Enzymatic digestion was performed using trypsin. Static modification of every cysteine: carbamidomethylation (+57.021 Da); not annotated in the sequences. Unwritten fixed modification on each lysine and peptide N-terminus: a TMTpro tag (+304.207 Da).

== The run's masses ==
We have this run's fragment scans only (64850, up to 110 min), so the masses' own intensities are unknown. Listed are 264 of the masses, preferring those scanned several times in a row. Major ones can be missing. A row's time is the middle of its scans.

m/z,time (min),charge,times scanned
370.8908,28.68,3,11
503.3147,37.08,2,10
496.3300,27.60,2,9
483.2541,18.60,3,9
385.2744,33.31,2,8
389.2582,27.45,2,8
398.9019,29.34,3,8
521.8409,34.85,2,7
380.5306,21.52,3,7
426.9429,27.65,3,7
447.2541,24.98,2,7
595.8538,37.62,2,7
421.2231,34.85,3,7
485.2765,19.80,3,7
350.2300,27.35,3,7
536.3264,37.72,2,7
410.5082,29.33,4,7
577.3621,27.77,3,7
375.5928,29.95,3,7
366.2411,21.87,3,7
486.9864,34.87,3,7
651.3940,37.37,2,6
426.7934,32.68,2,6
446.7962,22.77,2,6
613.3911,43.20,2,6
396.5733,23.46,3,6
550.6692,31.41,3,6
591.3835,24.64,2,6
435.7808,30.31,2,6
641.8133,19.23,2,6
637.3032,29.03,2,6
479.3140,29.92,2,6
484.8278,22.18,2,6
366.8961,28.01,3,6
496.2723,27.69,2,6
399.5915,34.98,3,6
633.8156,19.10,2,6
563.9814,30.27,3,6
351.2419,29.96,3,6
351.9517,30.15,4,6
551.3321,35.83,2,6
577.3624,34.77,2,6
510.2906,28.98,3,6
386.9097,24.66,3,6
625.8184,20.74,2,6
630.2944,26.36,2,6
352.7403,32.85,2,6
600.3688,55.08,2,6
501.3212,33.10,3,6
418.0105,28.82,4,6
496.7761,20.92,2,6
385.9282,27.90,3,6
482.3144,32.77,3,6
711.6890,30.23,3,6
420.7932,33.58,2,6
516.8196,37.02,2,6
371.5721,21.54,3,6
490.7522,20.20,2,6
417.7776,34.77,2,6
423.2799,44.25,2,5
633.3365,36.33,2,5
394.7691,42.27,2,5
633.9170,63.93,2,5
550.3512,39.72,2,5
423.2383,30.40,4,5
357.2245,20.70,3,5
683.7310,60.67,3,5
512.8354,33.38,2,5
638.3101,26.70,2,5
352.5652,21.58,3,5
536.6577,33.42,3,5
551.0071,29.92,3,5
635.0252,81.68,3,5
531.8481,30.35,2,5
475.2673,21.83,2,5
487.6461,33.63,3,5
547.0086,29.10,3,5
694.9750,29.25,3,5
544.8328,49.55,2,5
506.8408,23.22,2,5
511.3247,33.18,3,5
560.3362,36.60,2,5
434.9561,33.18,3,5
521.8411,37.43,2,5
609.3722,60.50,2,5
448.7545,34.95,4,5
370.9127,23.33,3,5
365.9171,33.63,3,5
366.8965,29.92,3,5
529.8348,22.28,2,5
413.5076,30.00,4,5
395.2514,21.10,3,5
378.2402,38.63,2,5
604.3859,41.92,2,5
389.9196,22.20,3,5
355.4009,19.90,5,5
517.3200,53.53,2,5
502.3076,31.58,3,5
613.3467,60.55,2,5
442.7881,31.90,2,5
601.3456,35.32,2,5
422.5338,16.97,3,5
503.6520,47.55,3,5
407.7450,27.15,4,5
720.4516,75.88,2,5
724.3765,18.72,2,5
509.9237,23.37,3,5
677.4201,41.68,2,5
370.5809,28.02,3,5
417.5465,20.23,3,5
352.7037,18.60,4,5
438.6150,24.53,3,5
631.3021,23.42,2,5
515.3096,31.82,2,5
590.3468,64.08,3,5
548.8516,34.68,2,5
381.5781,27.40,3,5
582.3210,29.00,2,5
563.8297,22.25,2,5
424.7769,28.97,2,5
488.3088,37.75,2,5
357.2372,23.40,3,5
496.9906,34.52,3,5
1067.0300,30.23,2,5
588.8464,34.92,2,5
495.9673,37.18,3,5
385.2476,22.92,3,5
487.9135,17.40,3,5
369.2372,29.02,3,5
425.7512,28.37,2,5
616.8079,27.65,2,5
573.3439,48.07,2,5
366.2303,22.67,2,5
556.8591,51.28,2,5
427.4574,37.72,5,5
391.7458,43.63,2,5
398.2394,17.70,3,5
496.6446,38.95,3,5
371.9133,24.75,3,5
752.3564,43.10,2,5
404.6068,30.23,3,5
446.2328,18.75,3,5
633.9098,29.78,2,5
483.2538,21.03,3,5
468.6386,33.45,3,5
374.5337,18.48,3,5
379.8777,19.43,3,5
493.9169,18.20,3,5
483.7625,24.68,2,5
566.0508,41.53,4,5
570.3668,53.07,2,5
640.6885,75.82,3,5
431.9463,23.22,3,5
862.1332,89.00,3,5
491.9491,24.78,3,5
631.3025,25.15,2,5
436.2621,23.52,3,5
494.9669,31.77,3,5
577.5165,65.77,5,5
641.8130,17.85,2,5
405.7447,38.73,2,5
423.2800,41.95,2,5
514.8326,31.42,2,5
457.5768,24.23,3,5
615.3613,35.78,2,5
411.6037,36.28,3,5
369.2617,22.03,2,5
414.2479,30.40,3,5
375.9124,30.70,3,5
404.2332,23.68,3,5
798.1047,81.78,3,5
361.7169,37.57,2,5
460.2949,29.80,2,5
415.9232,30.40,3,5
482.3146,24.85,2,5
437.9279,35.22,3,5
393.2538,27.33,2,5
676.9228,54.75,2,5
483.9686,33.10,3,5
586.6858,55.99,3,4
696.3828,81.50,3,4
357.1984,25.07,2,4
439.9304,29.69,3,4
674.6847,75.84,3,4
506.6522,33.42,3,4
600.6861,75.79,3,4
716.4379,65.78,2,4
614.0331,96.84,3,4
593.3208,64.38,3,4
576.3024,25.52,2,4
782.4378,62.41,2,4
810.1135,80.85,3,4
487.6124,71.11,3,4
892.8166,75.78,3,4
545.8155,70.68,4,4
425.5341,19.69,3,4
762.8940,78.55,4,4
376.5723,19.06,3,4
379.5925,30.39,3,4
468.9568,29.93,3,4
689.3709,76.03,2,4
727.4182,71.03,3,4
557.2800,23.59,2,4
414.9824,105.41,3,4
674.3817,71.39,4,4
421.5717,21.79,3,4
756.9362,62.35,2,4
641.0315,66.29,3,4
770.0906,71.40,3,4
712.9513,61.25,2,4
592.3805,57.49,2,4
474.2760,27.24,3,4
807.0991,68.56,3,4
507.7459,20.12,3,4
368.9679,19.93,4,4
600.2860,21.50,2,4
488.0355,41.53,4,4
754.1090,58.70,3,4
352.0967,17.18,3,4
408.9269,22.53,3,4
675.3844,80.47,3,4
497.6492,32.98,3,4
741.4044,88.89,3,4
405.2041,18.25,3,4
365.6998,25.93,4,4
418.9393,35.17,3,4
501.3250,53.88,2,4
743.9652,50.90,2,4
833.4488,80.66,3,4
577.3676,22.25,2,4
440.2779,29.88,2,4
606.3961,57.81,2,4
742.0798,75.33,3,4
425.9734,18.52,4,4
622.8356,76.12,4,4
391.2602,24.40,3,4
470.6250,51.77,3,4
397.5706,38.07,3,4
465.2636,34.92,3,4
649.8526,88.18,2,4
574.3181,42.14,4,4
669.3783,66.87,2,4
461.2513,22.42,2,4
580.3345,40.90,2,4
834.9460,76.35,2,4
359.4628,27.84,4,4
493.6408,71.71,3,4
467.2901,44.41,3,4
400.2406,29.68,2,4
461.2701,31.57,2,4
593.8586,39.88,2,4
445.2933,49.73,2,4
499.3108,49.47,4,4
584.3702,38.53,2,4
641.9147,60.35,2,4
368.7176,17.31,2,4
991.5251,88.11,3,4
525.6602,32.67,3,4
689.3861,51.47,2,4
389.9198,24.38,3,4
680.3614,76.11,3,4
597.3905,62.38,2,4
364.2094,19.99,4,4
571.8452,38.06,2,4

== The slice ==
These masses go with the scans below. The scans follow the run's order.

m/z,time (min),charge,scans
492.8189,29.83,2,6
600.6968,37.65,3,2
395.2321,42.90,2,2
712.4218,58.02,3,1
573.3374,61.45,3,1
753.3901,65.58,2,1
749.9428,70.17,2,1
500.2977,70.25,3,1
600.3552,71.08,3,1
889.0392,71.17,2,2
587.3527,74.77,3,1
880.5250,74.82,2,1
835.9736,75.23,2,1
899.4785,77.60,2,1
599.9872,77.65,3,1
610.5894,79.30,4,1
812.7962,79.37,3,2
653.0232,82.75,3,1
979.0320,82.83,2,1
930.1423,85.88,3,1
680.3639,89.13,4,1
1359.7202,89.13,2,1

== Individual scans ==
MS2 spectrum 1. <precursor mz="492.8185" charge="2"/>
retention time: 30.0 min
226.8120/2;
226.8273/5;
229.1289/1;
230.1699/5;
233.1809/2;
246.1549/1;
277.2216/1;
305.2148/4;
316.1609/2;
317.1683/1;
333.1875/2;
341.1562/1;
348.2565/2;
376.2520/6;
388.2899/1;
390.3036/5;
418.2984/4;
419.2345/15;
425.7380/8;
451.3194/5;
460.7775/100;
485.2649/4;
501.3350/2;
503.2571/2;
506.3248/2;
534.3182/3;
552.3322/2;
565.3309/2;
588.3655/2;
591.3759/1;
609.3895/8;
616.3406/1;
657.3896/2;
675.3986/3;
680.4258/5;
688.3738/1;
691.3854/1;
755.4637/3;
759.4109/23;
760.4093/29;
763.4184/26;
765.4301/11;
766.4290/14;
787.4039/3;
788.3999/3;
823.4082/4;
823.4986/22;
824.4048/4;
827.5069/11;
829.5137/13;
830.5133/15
Peptide call: unidentified

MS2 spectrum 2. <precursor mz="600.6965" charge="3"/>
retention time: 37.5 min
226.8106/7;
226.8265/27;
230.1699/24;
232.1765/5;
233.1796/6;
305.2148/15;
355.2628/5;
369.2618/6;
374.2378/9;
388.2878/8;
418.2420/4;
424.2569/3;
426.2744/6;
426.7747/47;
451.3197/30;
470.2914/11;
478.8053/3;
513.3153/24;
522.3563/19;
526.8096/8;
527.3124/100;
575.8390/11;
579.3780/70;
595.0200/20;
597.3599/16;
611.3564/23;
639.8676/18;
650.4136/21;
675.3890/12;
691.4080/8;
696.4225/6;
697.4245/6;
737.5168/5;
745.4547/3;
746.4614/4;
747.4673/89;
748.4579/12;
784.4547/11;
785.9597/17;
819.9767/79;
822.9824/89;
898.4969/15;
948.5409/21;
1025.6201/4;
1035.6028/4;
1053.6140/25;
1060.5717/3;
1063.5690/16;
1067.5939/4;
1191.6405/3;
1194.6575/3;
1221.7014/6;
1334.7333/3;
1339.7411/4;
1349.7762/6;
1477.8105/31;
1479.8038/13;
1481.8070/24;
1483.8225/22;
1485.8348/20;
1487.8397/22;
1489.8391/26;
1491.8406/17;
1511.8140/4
Peptide call: KDSNPAGAK
Match probability: 0.99
Fragment assignments: cleaved tag at 305.2148 | b1^2 at 369.2618 | y5^2 at 374.2378 | b2^2 at 426.7747 | y1 at 451.3197 | b3^2 at 470.2914 | y2 at 522.3563 | b4^2 at 527.3124 | b5^2 at 575.8390 | y3 at 579.3780 | precursor-17^3 at 595.0200 | b6^2 at 611.3564 | b7^2 at 639.8676 | y4 at 650.4136 | b8^2 at 675.3890 | b1 at 737.5168 | y5 at 747.4673 | y7 at 948.5409 | a4 at 1025.6201 | b4-18 at 1035.6028 | b4 at 1053.6140 | y8 at 1063.5690 | b6 at 1221.7014 | b8 at 1349.7762

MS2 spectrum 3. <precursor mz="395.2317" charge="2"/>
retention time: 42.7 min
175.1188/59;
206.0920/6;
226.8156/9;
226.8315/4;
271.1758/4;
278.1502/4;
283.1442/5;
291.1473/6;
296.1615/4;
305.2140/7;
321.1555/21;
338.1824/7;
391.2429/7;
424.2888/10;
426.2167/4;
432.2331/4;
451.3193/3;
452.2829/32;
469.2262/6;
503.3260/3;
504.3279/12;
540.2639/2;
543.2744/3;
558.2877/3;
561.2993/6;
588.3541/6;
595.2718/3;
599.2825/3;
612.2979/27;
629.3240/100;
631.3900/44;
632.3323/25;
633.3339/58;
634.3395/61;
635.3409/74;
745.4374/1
Peptide call: unknown

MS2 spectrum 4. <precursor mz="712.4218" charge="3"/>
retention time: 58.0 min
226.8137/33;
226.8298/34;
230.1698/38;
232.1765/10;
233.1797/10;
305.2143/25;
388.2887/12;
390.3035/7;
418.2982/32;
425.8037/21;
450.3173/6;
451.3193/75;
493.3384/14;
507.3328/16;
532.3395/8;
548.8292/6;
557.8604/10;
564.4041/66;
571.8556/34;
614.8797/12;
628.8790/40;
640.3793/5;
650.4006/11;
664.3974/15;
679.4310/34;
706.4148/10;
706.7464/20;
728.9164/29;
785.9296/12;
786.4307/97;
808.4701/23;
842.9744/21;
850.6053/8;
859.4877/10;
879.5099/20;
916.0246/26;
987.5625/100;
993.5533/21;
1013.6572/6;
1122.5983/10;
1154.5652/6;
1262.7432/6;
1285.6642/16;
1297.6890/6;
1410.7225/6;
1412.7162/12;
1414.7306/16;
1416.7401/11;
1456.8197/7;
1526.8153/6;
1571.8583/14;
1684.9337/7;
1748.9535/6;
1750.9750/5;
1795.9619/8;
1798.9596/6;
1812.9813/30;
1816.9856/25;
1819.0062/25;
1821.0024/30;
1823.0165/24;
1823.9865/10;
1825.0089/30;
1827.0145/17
Peptide call: LKYENAEDIK
Match probability: 0.99
Fragment assignments: cleaved tag at 305.2143 | a1 at 390.3035 | b1 at 418.2982 | b2^2 at 425.8037 | y1 at 451.3193 | b3^2 at 507.3328 | y2 at 564.4041 | b4^2 at 571.8556 | b5^2 at 628.8790 | b6^2 at 664.3974 | y3 at 679.4310 | precursor-18^3 at 706.4148 | precursor-17^3 at 706.7464 | b7^2 at 728.9164 | b8^2 at 786.4307 | y4 at 808.4701 | b9^2 at 842.9744 | b2 at 850.6053 | y9^2 at 859.4877 | y5 at 879.5099 | y6 at 993.5533 | b3 at 1013.6572 | y7 at 1122.5983 | y8 at 1285.6642 | b7 at 1456.8197 | b8 at 1571.8583 | b9 at 1684.9337

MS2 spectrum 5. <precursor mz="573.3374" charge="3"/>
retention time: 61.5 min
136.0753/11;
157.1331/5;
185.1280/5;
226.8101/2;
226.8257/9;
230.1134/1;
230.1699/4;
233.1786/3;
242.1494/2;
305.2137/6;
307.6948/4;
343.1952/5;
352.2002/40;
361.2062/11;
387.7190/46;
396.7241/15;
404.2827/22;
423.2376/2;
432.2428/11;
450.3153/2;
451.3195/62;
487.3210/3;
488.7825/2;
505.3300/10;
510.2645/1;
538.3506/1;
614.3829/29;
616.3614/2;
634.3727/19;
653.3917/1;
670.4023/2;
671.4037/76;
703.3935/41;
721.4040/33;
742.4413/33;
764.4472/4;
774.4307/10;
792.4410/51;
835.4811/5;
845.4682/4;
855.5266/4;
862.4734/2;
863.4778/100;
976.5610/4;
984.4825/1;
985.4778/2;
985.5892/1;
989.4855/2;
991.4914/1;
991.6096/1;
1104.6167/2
Peptide call: VTESAALAGYK
Match probability: 0.99
Fragment assignments: Imm-Y at 136.0753 | int AL-28 at 157.1331 | int AL at 185.1280 | int SAA at 230.1134 | int LAG at 242.1494 | cleaved tag at 305.2137 | y2^2 at 307.6948 | int SAAL at 343.1952 | b1 at 404.2827 | y1 at 451.3195 | b2-18 at 487.3210 | b2 at 505.3300 | y2 at 614.3829 | b3-18 at 616.3614 | b3 at 634.3727 | y3-18 at 653.3917 | y3 at 671.4037 | b4-18 at 703.3935 | b4 at 721.4040 | y4 at 742.4413 | a5 at 764.4472 | b5-18 at 774.4307 | b5 at 792.4410 | a6 at 835.4811 | b6-18 at 845.4682 | y5 at 855.5266 | b6 at 863.4778 | b7 at 976.5610 | b9 at 1104.6167

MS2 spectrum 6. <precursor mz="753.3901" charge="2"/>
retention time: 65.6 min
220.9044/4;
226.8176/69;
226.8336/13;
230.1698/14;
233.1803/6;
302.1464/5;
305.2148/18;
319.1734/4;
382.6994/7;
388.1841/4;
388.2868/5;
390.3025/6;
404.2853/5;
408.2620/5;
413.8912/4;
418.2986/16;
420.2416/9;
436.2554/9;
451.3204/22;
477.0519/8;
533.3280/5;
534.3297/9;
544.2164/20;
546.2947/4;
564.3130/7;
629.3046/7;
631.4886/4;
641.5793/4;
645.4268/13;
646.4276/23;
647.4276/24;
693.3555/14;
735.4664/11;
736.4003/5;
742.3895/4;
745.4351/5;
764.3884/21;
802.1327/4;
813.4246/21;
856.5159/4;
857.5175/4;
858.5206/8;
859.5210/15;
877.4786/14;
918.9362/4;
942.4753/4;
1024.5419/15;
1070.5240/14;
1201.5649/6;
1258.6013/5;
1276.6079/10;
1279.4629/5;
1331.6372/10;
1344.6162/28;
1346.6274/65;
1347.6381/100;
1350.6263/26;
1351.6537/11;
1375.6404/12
Peptide call: MQEAIFYSGR
Match probability: 0.99
Fragment assignments: y3-17 at 302.1464 | cleaved tag at 305.2148 | y3 at 319.1734 | a1 at 408.2620 | b1 at 436.2554 | b2-18 at 546.2947 | b2 at 564.3130 | y5 at 629.3046 | b3 at 693.3555 | a4 at 736.4003 | y6 at 742.3895 | b4 at 764.3884 | y7 at 813.4246 | b5 at 877.4786 | y8 at 942.4753 | b6 at 1024.5419 | y9 at 1070.5240

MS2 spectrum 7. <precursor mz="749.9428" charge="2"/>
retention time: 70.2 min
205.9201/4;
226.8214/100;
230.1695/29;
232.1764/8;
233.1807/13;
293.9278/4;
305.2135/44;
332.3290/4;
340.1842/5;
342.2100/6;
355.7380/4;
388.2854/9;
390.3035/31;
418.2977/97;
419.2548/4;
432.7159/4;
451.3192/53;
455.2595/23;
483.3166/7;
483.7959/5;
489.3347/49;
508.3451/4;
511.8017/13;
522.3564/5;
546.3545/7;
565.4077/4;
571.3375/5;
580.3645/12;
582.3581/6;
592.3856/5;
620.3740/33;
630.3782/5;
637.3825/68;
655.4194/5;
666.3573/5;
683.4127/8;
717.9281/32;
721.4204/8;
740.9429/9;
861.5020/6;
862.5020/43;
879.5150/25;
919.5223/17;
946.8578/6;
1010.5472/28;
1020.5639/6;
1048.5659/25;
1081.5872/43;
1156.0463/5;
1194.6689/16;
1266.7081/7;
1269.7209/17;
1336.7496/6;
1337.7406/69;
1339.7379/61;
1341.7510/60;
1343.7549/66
Peptide call: LAMELGEK
Match probability: 0.99
Fragment assignments: cleaved tag at 305.2135 | a1 at 390.3035 | b1 at 418.2977 | y1 at 451.3192 | b2 at 489.3347 | y2 at 580.3645 | a3 at 592.3856 | b3 at 620.3740 | y3 at 637.3825 | precursor-18^2 at 740.9429 | y5-18 at 861.5020 | b5 at 862.5020 | y5 at 879.5150 | b6 at 919.5223 | y6 at 1010.5472 | a7 at 1020.5639 | b7 at 1048.5659 | y7 at 1081.5872

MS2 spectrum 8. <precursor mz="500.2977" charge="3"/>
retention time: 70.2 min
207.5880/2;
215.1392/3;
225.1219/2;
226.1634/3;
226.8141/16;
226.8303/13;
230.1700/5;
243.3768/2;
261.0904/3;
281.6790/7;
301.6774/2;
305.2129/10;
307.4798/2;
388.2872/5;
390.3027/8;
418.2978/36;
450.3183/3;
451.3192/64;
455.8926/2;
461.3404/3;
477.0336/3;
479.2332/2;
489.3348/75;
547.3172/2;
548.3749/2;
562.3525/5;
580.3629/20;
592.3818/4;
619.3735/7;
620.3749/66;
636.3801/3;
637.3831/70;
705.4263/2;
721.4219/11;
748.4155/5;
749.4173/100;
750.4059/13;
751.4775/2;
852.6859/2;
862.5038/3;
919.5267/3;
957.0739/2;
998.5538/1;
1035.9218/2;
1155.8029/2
The same neutral mass as scan 7, in a different charge state and at about the same time. Recurring here: scan 7's b1, b2, b3, b5, b6, y1, y2 and y3.
Peptide call: LAMELGEK
Match probability: 0.99
Fragment assignments: y1^2 at 226.1634 | int ME at 261.0904 | y2-18^2 at 281.6790 | cleaved tag at 305.2129 | a1 at 390.3027 | b1 at 418.2978 | y1 at 451.3192 | a2 at 461.3404 | b2 at 489.3348 | y2-18 at 562.3525 | y2 at 580.3629 | a3 at 592.3818 | y3-18 at 619.3735 | b3 at 620.3749 | y3 at 637.3831 | a4 at 721.4219 | b4 at 749.4173 | b5 at 862.5038 | b6 at 919.5267

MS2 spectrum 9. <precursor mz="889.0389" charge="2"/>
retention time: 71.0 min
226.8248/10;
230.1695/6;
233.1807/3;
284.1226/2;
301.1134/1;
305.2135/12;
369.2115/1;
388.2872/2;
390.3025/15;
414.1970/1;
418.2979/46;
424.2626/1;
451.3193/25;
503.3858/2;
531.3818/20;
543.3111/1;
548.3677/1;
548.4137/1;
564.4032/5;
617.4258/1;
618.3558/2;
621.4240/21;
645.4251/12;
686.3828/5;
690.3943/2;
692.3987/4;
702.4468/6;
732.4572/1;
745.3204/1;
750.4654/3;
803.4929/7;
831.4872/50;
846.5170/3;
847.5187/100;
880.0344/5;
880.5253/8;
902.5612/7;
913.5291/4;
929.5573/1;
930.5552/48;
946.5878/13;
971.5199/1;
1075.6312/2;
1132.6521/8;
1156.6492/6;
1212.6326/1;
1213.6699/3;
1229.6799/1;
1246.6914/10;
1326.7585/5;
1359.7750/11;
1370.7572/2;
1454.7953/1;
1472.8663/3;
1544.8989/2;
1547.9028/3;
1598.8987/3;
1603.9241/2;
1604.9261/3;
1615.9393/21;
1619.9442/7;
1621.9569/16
Peptide call: IINGEVPEGLK
Match probability: 0.99
Fragment assignments: int PEG at 284.1226 | int NGE at 301.1134 | cleaved tag at 305.2135 | a1 at 390.3025 | int INGE at 414.1970 | b1 at 418.2979 | y5^2 at 424.2626 | y1 at 451.3193 | a2 at 503.3858 | b2 at 531.3818 | y2 at 564.4032 | a3 at 617.4258 | y3 at 621.4240 | b3 at 645.4251 | b4 at 702.4468 | y4-18 at 732.4572 | y4 at 750.4654 | a5 at 803.4929 | b5 at 831.4872 | y5 at 847.5187 | precursor-18^2 at 880.0344 | precursor-17^2 at 880.5253 | a6 at 902.5612 | b6-17 at 913.5291 | y6-17 at 929.5573 | b6 at 930.5552 | y6 at 946.5878 | y7 at 1075.6312 | y8 at 1132.6521 | b8 at 1156.6492 | b9 at 1213.6699 | y9 at 1246.6914 | b10 at 1326.7585 | y10 at 1359.7750

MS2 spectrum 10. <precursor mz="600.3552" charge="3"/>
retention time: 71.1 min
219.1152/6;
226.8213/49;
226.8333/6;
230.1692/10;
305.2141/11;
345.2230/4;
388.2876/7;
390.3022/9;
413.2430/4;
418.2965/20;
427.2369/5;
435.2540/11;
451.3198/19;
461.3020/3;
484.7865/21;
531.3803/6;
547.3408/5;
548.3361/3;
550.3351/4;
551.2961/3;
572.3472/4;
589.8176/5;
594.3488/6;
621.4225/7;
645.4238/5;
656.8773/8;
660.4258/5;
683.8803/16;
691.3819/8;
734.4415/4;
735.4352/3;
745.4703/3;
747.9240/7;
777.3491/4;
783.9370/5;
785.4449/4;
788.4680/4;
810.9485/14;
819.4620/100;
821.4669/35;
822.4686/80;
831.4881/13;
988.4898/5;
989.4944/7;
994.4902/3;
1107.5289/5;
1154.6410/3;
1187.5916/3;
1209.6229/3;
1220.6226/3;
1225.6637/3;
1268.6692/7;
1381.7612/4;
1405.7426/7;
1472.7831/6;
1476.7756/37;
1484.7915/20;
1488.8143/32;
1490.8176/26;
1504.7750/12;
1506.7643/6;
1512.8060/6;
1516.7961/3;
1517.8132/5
Compared with scan 9, the neutral mass is about 21.98 Da heavier. The peaks in common include scan 9's b1, b2, b3, b5, y1 and y3. Shifted by that mass, divided by the ion's charge: scan 9's y5^2 to 435.2540, y8 to 1154.6410, y9 to 1268.6692, y10 to 1381.7612.
Peptide call: IINGEVPEGLK with a sodium ion in place of a proton (+21.982 Da) (unlocalised)
Match probability: 0.90
Fragment assignments: cleaved tag at 305.2141 | a1 at 390.3022 | b1 at 418.2965 | y5^2 at 435.2540 | y1 at 451.3198 | y6^2 at 484.7865 | b2 at 531.3803 | precursor-18^3 at 594.3488 | y3 at 621.4225 | b3 at 645.4238 | y10^2 at 691.3819 | b5 at 831.4881 | y8 at 1154.6410 | y9 at 1268.6692 | y10 at 1381.7612

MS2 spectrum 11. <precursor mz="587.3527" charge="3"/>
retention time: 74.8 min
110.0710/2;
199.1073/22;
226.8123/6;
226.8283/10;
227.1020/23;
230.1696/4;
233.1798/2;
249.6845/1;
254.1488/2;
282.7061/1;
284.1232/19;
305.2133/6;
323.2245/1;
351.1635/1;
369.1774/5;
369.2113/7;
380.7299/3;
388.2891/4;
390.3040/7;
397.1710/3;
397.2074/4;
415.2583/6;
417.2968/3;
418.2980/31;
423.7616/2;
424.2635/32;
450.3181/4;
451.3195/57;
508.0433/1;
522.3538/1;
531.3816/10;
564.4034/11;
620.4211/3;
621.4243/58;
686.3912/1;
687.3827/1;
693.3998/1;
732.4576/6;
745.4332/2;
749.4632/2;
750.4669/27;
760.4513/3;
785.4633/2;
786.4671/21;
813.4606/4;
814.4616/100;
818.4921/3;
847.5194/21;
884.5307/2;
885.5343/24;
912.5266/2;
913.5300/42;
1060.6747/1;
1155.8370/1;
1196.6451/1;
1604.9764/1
Against scan 9, this peptide measures about 17.03 Da lighter. Shared peaks include scan 9's b1, b2, y1, y2, y3, y4, y5 and y5^2. Moved by the same mass: that scan's b5 to 814.4616, b6 to 913.5300, b9 to 1196.6451.
Peptide call: IIN(-17.03)GEVPEGLK
Match probability: 0.70
Fragment assignments: int PE-28 at 199.1073 | int PE at 227.1020 | y2^2 at 282.7061 | int PEG at 284.1232 | cleaved tag at 305.2133 | a1 at 390.3040 | int IN(-17.03)GE at 397.1710 | int PEGL at 397.2074 | y5-18^2 at 415.2583 | b1 at 418.2980 | y5^2 at 424.2635 | y1 at 451.3195 | b2 at 531.3816 | y2 at 564.4034 | y3 at 621.4243 | y4-18 at 732.4576 | y4 at 750.4669 | a5 at 786.4671 | b5 at 814.4616 | y5 at 847.5194 | a6 at 885.5343 | b6 at 913.5300 | b9 at 1196.6451

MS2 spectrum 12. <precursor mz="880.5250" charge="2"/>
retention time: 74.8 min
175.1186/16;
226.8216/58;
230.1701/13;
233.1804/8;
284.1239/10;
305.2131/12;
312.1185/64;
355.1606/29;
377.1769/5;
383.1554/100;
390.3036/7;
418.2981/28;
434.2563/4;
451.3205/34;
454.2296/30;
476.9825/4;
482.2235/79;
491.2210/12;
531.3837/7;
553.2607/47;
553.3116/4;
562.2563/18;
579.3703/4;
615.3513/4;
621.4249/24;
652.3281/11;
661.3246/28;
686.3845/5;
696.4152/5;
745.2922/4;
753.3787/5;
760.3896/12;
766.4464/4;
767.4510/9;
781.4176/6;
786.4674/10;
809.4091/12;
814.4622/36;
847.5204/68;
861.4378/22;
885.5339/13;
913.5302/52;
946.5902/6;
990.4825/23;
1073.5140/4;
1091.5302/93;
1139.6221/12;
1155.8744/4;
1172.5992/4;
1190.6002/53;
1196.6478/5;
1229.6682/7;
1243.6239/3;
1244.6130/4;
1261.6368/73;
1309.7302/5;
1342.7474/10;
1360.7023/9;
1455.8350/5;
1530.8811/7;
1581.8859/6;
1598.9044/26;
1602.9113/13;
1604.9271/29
Against scan 9, the neutral mass is about 17.03 Da lighter. Recurring here: that scan's b1, b2, y1, y3, y5 and y6. Shifted by that mass: that scan's b5 to 814.4622, b6 to 913.5302, b8 to 1139.6221, b9 to 1196.6478, b10 to 1309.7302.
Peptide call: IIN(-17.03)GEVPEGLK
Match probability: 0.70
Fragment assignments: int PEG at 284.1239 | cleaved tag at 305.2131 | int N(-17.03)GEV at 383.1554 | a1 at 390.3036 | b1 at 418.2981 | y1 at 451.3205 | b2 at 531.3837 | y3 at 621.4249 | a5 at 786.4674 | b5 at 814.4622 | y5 at 847.5204 | a6 at 885.5339 | b6 at 913.5302 | y6 at 946.5902 | b8 at 1139.6221 | b9 at 1196.6478 | y9 at 1229.6682 | b10 at 1309.7302 | y10 at 1342.7474

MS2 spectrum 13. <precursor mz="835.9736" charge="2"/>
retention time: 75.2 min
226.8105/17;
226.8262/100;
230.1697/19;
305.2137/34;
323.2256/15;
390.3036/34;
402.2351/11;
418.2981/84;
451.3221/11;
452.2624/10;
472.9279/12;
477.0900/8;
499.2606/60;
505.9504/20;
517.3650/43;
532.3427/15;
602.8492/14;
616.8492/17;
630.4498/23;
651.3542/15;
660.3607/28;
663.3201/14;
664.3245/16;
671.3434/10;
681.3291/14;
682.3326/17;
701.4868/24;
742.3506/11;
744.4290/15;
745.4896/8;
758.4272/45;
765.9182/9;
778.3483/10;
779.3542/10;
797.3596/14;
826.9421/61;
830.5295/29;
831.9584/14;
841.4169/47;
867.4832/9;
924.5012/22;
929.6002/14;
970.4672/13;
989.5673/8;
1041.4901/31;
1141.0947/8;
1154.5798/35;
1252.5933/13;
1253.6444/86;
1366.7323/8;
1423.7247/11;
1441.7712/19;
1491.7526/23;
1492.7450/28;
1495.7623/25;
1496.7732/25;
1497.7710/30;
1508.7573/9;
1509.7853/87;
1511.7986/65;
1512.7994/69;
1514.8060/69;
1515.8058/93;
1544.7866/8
Peptide call: IVLAEVQDN(-17.03)GIGR
Match probability: 0.70
Fragment assignments: cleaved tag at 305.2137 | a1 at 390.3036 | b1 at 418.2981 | y5 at 499.2606 | b2 at 517.3650 | b3 at 630.4498 | b4 at 701.4868 | y7 at 742.3506 | b5 at 830.5295 | y8 at 841.4169 | b6 at 929.6002 | y9 at 970.4672 | y10 at 1041.4901 | y11 at 1154.5798 | y12 at 1253.6444

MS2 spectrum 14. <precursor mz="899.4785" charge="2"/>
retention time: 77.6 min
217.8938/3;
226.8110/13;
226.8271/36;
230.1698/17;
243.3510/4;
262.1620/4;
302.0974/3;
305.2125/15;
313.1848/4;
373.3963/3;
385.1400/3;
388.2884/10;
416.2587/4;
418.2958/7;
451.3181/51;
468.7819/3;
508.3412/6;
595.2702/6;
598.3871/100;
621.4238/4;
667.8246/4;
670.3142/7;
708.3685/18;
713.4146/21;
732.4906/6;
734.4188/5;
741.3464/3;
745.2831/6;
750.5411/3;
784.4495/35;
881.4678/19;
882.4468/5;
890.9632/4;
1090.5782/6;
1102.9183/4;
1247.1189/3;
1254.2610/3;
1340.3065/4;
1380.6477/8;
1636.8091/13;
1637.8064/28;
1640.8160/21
Peptide call: INAMLQDYELQR
Match probability: 0.90
Fragment assignments: cleaved tag at 305.2125 | y3 at 416.2587 | b1 at 418.2958 | y5 at 708.3685 | b4 at 734.4188 | precursor-17^2 at 890.9632 | b7 at 1090.5782 | y11 at 1380.6477

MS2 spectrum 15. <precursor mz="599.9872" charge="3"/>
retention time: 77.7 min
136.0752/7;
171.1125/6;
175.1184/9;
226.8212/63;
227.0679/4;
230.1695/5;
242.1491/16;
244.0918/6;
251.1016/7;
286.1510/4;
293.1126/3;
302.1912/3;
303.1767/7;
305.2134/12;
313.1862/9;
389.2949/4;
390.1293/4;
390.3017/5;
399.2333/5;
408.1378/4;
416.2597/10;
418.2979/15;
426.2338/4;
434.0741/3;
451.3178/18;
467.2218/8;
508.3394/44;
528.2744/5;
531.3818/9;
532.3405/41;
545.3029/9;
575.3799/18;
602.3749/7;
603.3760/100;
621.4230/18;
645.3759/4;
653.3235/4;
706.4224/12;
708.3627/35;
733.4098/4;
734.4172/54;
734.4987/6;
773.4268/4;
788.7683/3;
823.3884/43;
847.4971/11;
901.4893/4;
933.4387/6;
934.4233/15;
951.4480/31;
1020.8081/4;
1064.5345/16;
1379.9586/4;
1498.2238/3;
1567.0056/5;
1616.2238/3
Same neutral mass as scan 14, at another charge and at about the same time. Recurring here: that scan's b1, b4, y3 and y5.
Peptide call: INAMLQDYELQR
Match probability: 0.99
Fragment assignments: Imm-Y at 136.0752 | y1 at 175.1184 | int LQ at 242.1491 | int QD at 244.0918 | y2-17 at 286.1510 | int YE at 293.1126 | y2 at 303.1767 | cleaved tag at 305.2134 | int DYE-18 at 390.1293 | a1 at 390.3017 | y3-17 at 399.2333 | int DYE at 408.1378 | y3 at 416.2597 | b1 at 418.2979 | y7-18^2 at 467.2218 | y4-17 at 528.2744 | b2 at 532.3405 | y4 at 545.3029 | a3 at 575.3799 | b3 at 603.3760 | a4 at 706.4224 | y5 at 708.3627 | b4 at 734.4172 | y6 at 823.3884 | b5 at 847.4971 | y7-18 at 933.4387 | y7-17 at 934.4233 | y7 at 951.4480 | y8 at 1064.5345

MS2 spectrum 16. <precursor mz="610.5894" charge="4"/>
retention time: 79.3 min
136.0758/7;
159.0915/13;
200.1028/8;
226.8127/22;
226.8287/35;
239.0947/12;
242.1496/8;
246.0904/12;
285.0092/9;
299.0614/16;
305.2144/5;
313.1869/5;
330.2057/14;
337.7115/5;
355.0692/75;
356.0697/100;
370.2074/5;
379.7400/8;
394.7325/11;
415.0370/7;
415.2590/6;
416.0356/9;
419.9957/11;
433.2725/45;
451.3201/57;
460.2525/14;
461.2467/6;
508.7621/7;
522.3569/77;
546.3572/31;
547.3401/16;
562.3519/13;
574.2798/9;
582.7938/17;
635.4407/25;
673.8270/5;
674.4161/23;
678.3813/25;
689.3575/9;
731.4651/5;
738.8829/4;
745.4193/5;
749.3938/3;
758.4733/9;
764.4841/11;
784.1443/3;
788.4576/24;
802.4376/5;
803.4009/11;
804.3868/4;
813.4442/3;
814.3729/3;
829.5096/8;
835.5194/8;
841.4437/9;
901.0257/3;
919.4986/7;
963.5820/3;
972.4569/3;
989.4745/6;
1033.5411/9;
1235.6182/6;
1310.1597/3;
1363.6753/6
Peptide call: QLQNMNMAQLQAEIAK
Match probability: 0.99
Fragment assignments: cleaved tag at 305.2144 | int AQL at 313.1869 | int QLQ at 370.2074 | b1 at 433.2725 | y1 at 451.3201 | y2 at 522.3569 | b2 at 546.3572 | y3 at 635.4407 | b3 at 674.4161 | y4 at 764.4841 | b4 at 788.4576 | y5 at 835.5194 | b5 at 919.4986 | y6 at 963.5820 | b6 at 1033.5411 | b8 at 1235.6182 | b9 at 1363.6753

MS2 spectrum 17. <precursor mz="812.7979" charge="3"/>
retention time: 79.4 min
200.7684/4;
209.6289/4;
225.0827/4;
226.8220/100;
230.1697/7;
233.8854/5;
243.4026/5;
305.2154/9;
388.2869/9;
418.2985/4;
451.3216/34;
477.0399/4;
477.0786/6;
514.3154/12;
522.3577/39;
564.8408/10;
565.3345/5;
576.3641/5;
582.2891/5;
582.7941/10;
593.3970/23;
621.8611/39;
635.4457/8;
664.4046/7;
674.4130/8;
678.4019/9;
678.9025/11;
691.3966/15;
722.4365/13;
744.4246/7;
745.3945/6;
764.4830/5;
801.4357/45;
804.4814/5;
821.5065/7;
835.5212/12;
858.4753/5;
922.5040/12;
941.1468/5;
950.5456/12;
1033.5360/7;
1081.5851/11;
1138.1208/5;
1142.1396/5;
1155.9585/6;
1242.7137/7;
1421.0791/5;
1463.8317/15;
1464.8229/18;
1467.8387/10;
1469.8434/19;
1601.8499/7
Peptide call: RNLPIETNIMDLEAAK
Match probability: 0.99
Fragment assignments: cleaved tag at 305.2154 | y1 at 451.3216 | b6^2 at 514.3154 | y2 at 522.3577 | b7^2 at 564.8408 | y3-17 at 576.3641 | y3 at 593.3970 | b8^2 at 621.8611 | b9^2 at 678.4019 | b9^2 13C at 678.9025 | y4 at 722.4365 | b11^2 at 801.4357 | y5 at 835.5212 | b13^2 at 922.5040 | y6 at 950.5456 | y7 at 1081.5851 | b8 at 1242.7137
Probably co-isolated: SLADIGEALK/2 at m/z 812.99, with y3 at 635.4457 | b4 at 691.3966 | y4 at 764.4830 | b5 at 804.4814 | y5 at 821.5065

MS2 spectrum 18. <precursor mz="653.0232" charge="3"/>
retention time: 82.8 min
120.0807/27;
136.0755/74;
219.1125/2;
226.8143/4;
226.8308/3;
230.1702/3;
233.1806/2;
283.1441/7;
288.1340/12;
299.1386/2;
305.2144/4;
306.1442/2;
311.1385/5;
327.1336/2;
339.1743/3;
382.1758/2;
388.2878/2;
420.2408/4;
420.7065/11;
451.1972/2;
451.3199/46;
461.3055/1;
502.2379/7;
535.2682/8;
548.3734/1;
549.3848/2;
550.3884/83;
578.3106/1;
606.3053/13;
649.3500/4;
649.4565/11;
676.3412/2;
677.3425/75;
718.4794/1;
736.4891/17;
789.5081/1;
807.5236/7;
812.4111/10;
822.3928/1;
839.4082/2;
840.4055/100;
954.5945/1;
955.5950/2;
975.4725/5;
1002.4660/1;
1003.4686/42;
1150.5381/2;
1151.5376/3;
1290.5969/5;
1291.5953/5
Peptide call: DDAAYYFASVVK
Match probability: 0.99
Fragment assignments: Imm-F at 120.0807 | Imm-Y at 136.0755 | int FA at 219.1125 | int YF-28 at 283.1441 | int YY-28 at 299.1386 | cleaved tag at 305.2144 | int AAY at 306.1442 | int YF at 311.1385 | int YY at 327.1336 | int YFA at 382.1758 | b1 at 420.2408 | y1 at 451.3199 | b2 at 535.2682 | y2 at 550.3884 | a3 at 578.3106 | b3 at 606.3053 | a4 at 649.3500 | y3 at 649.4565 | b4 at 677.3425 | y4-18 at 718.4794 | y4 at 736.4891 | y5-18 at 789.5081 | y5 at 807.5236 | a5 at 812.4111 | b5-18 at 822.3928 | b5 at 840.4055 | y6 at 954.5945 | y6 13C at 955.5950 | a6 at 975.4725 | b6 at 1003.4686 | b7 at 1150.5381 | b7 13C at 1151.5376 | b9-18 at 1290.5969 | b9-18 13C at 1291.5953

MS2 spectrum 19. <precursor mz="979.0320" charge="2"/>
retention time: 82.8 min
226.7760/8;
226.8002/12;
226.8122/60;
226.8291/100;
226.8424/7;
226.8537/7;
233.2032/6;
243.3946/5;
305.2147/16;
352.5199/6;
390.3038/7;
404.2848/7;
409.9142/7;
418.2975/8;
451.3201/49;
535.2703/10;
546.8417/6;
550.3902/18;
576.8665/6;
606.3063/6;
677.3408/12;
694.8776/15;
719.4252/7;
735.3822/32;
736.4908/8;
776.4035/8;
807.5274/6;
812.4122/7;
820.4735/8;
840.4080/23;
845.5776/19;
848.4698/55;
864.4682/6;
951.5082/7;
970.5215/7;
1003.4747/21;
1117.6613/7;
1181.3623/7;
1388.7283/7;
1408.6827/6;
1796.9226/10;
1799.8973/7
Same neutral mass as scan 18, at another charge and at about the same time. Recurring here: scan 18's b3, b4, b5, b6, y1, y2, y4 and y5.
Peptide call: DDAAYYFASVVK
Match probability: 0.99
Fragment assignments: cleaved tag at 305.2147 | y1 at 451.3201 | b2 at 535.2703 | y2 at 550.3902 | b3 at 606.3063 | b4 at 677.3408 | y4 at 736.4908 | y5 at 807.5274 | a5 at 812.4122 | b5 at 840.4080 | precursor-17^2 at 970.5215 | b6 at 1003.4747 | y7 at 1117.6613

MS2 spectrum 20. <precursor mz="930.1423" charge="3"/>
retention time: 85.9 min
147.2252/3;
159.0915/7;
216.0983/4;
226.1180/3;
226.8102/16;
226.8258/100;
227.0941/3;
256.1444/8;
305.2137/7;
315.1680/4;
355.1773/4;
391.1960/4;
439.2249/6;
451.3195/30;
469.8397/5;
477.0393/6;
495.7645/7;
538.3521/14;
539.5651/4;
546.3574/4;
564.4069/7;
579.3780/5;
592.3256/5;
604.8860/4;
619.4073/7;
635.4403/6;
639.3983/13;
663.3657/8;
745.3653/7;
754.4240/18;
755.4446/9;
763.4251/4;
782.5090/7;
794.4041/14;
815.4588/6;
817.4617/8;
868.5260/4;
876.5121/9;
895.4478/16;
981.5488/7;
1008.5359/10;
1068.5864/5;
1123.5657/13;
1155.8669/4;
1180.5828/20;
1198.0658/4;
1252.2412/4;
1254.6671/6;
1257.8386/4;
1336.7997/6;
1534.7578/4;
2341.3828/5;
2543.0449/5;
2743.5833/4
Peptide call: GETAMTIN(+0.98)GPWAWSNIDTSK
Match probability: 0.99
Fragment assignments: Imm-W at 159.0915 | cleaved tag at 305.2137 | int SNI at 315.1680 | int PWA at 355.1773 | y1 at 451.3195 | y2 at 538.3521 | b3 at 592.3256 | y3 at 639.3983 | b4 at 663.3657 | y4 at 754.4240 | b5 at 794.4041 | b6 at 895.4478 | y6 at 981.5488 | b7 at 1008.5359 | y7 at 1068.5864 | b8 at 1123.5657 | b9 at 1180.5828 | y8 at 1254.6671 | b12 at 1534.7578

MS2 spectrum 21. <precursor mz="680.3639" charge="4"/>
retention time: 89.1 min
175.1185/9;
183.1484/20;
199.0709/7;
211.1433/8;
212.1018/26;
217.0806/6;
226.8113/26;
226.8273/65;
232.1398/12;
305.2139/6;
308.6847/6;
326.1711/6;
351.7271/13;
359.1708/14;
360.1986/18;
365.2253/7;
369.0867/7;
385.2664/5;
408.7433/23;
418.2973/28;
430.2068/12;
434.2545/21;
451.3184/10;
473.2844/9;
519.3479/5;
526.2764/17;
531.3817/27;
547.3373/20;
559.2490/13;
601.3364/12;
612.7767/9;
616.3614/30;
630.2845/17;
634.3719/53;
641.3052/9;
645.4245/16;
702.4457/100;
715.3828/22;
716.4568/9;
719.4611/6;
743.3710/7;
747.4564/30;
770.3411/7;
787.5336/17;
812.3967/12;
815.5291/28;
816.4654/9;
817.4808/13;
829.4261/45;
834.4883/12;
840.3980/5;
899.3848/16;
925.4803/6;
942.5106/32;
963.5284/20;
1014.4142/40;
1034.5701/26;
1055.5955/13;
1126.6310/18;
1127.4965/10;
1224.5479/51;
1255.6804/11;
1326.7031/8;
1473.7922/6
Peptide call: EISLSEAPNFAEAIINNQIQGR
Match probability: 0.99
Fragment assignments: y1 at 175.1185 | y2 at 232.1398 | cleaved tag at 305.2139 | int PNF at 359.1708 | y3 at 360.1986 | int APNF at 430.2068 | b1 at 434.2545 | y4 at 473.2844 | a2 at 519.3479 | b2 at 547.3373 | int PNFAE at 559.2490 | y5 at 601.3364 | b3-18 at 616.3614 | int PNFAEA at 630.2845 | b3 at 634.3719 | y6 at 715.3828 | a4 at 719.4611 | b4 at 747.4564 | y7-17 at 812.3967 | y7 at 829.4261 | b5 at 834.4883 | y8-17 at 925.4803 | y8 at 942.5106 | b6 at 963.5284 | b7 at 1034.5701 | y9 at 1055.5955 | y10 at 1126.6310 | y11 at 1255.6804 | y12 at 1326.7031
Probably co-isolated: LLNGIPIDEEDFFGR/3 at m/z 680.36, with y4 at 526.2764 | b2 at 531.3817 | y5 at 641.3052 | b3 at 645.4245 | b4 at 702.4457 | y6 at 770.3411 | b5 at 815.5291 | y7 at 899.3848 | y8 at 1014.4142 | y9 at 1127.4965 | y10 at 1224.5479

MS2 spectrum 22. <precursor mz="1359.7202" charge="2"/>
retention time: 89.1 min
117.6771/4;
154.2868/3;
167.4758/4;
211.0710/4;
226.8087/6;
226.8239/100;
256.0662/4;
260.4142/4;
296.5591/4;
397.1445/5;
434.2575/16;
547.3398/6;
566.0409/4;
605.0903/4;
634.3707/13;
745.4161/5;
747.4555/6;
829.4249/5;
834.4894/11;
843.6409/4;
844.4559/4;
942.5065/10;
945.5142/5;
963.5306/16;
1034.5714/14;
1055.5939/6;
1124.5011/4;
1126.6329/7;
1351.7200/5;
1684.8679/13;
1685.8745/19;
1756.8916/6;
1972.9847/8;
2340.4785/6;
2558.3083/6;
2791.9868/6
The same neutral mass as scan 21, in a different charge state and at about the same time. Shared peaks include that scan's b4, b5, b6, b7, y7, y8, y9 and y10.
Peptide call: EISLSEAPNFAEAIINNQIQGR
Match probability: 0.99
Fragment assignments: b1 at 434.2575 | b2 at 547.3398 | b3 at 634.3707 | b4 at 747.4555 | y7 at 829.4249 | b5 at 834.4894 | y8 at 942.5065 | b6-18 at 945.5142 | b6 at 963.5306 | b7 at 1034.5714 | y9 at 1055.5939 | y10 at 1126.6329 | y15 at 1684.8679 | y15 13C at 1685.8745

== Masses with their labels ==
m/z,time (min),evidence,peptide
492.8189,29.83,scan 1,no label
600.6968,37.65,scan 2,KDSNPAGAK
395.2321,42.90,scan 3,no label
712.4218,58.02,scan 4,LKYENAEDIK
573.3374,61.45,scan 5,VTESAALAGYK
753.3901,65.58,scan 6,MQEAIFYSGR
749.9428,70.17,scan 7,LAMELGEK
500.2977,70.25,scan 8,LAMELGEK
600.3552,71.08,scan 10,IINGEVPEGLK with a sodium ion in place of a proton (+21.982 Da); the site is not settled
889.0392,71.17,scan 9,IINGEVPEGLK
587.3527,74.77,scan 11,IIN(-17.03)GEVPEGLK (uncertain)
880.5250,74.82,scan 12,IIN(-17.03)GEVPEGLK (uncertain)
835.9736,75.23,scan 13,IVLAEVQDN(-17.03)GIGR (uncertain)
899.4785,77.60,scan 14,INAMLQDYELQR
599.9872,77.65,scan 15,INAMLQDYELQR
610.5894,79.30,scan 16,QLQNMNMAQLQAEIAK
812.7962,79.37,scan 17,RNLPIETNIMDLEAAK
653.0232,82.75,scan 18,DDAAYYFASVVK
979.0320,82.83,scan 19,DDAAYYFASVVK
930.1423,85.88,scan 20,GETAMTIN(+0.98)GPWAWSNIDTSK
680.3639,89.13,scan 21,EISLSEAPNFAEAIINNQIQGR
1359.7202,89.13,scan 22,EISLSEAPNFAEAIINNQIQGR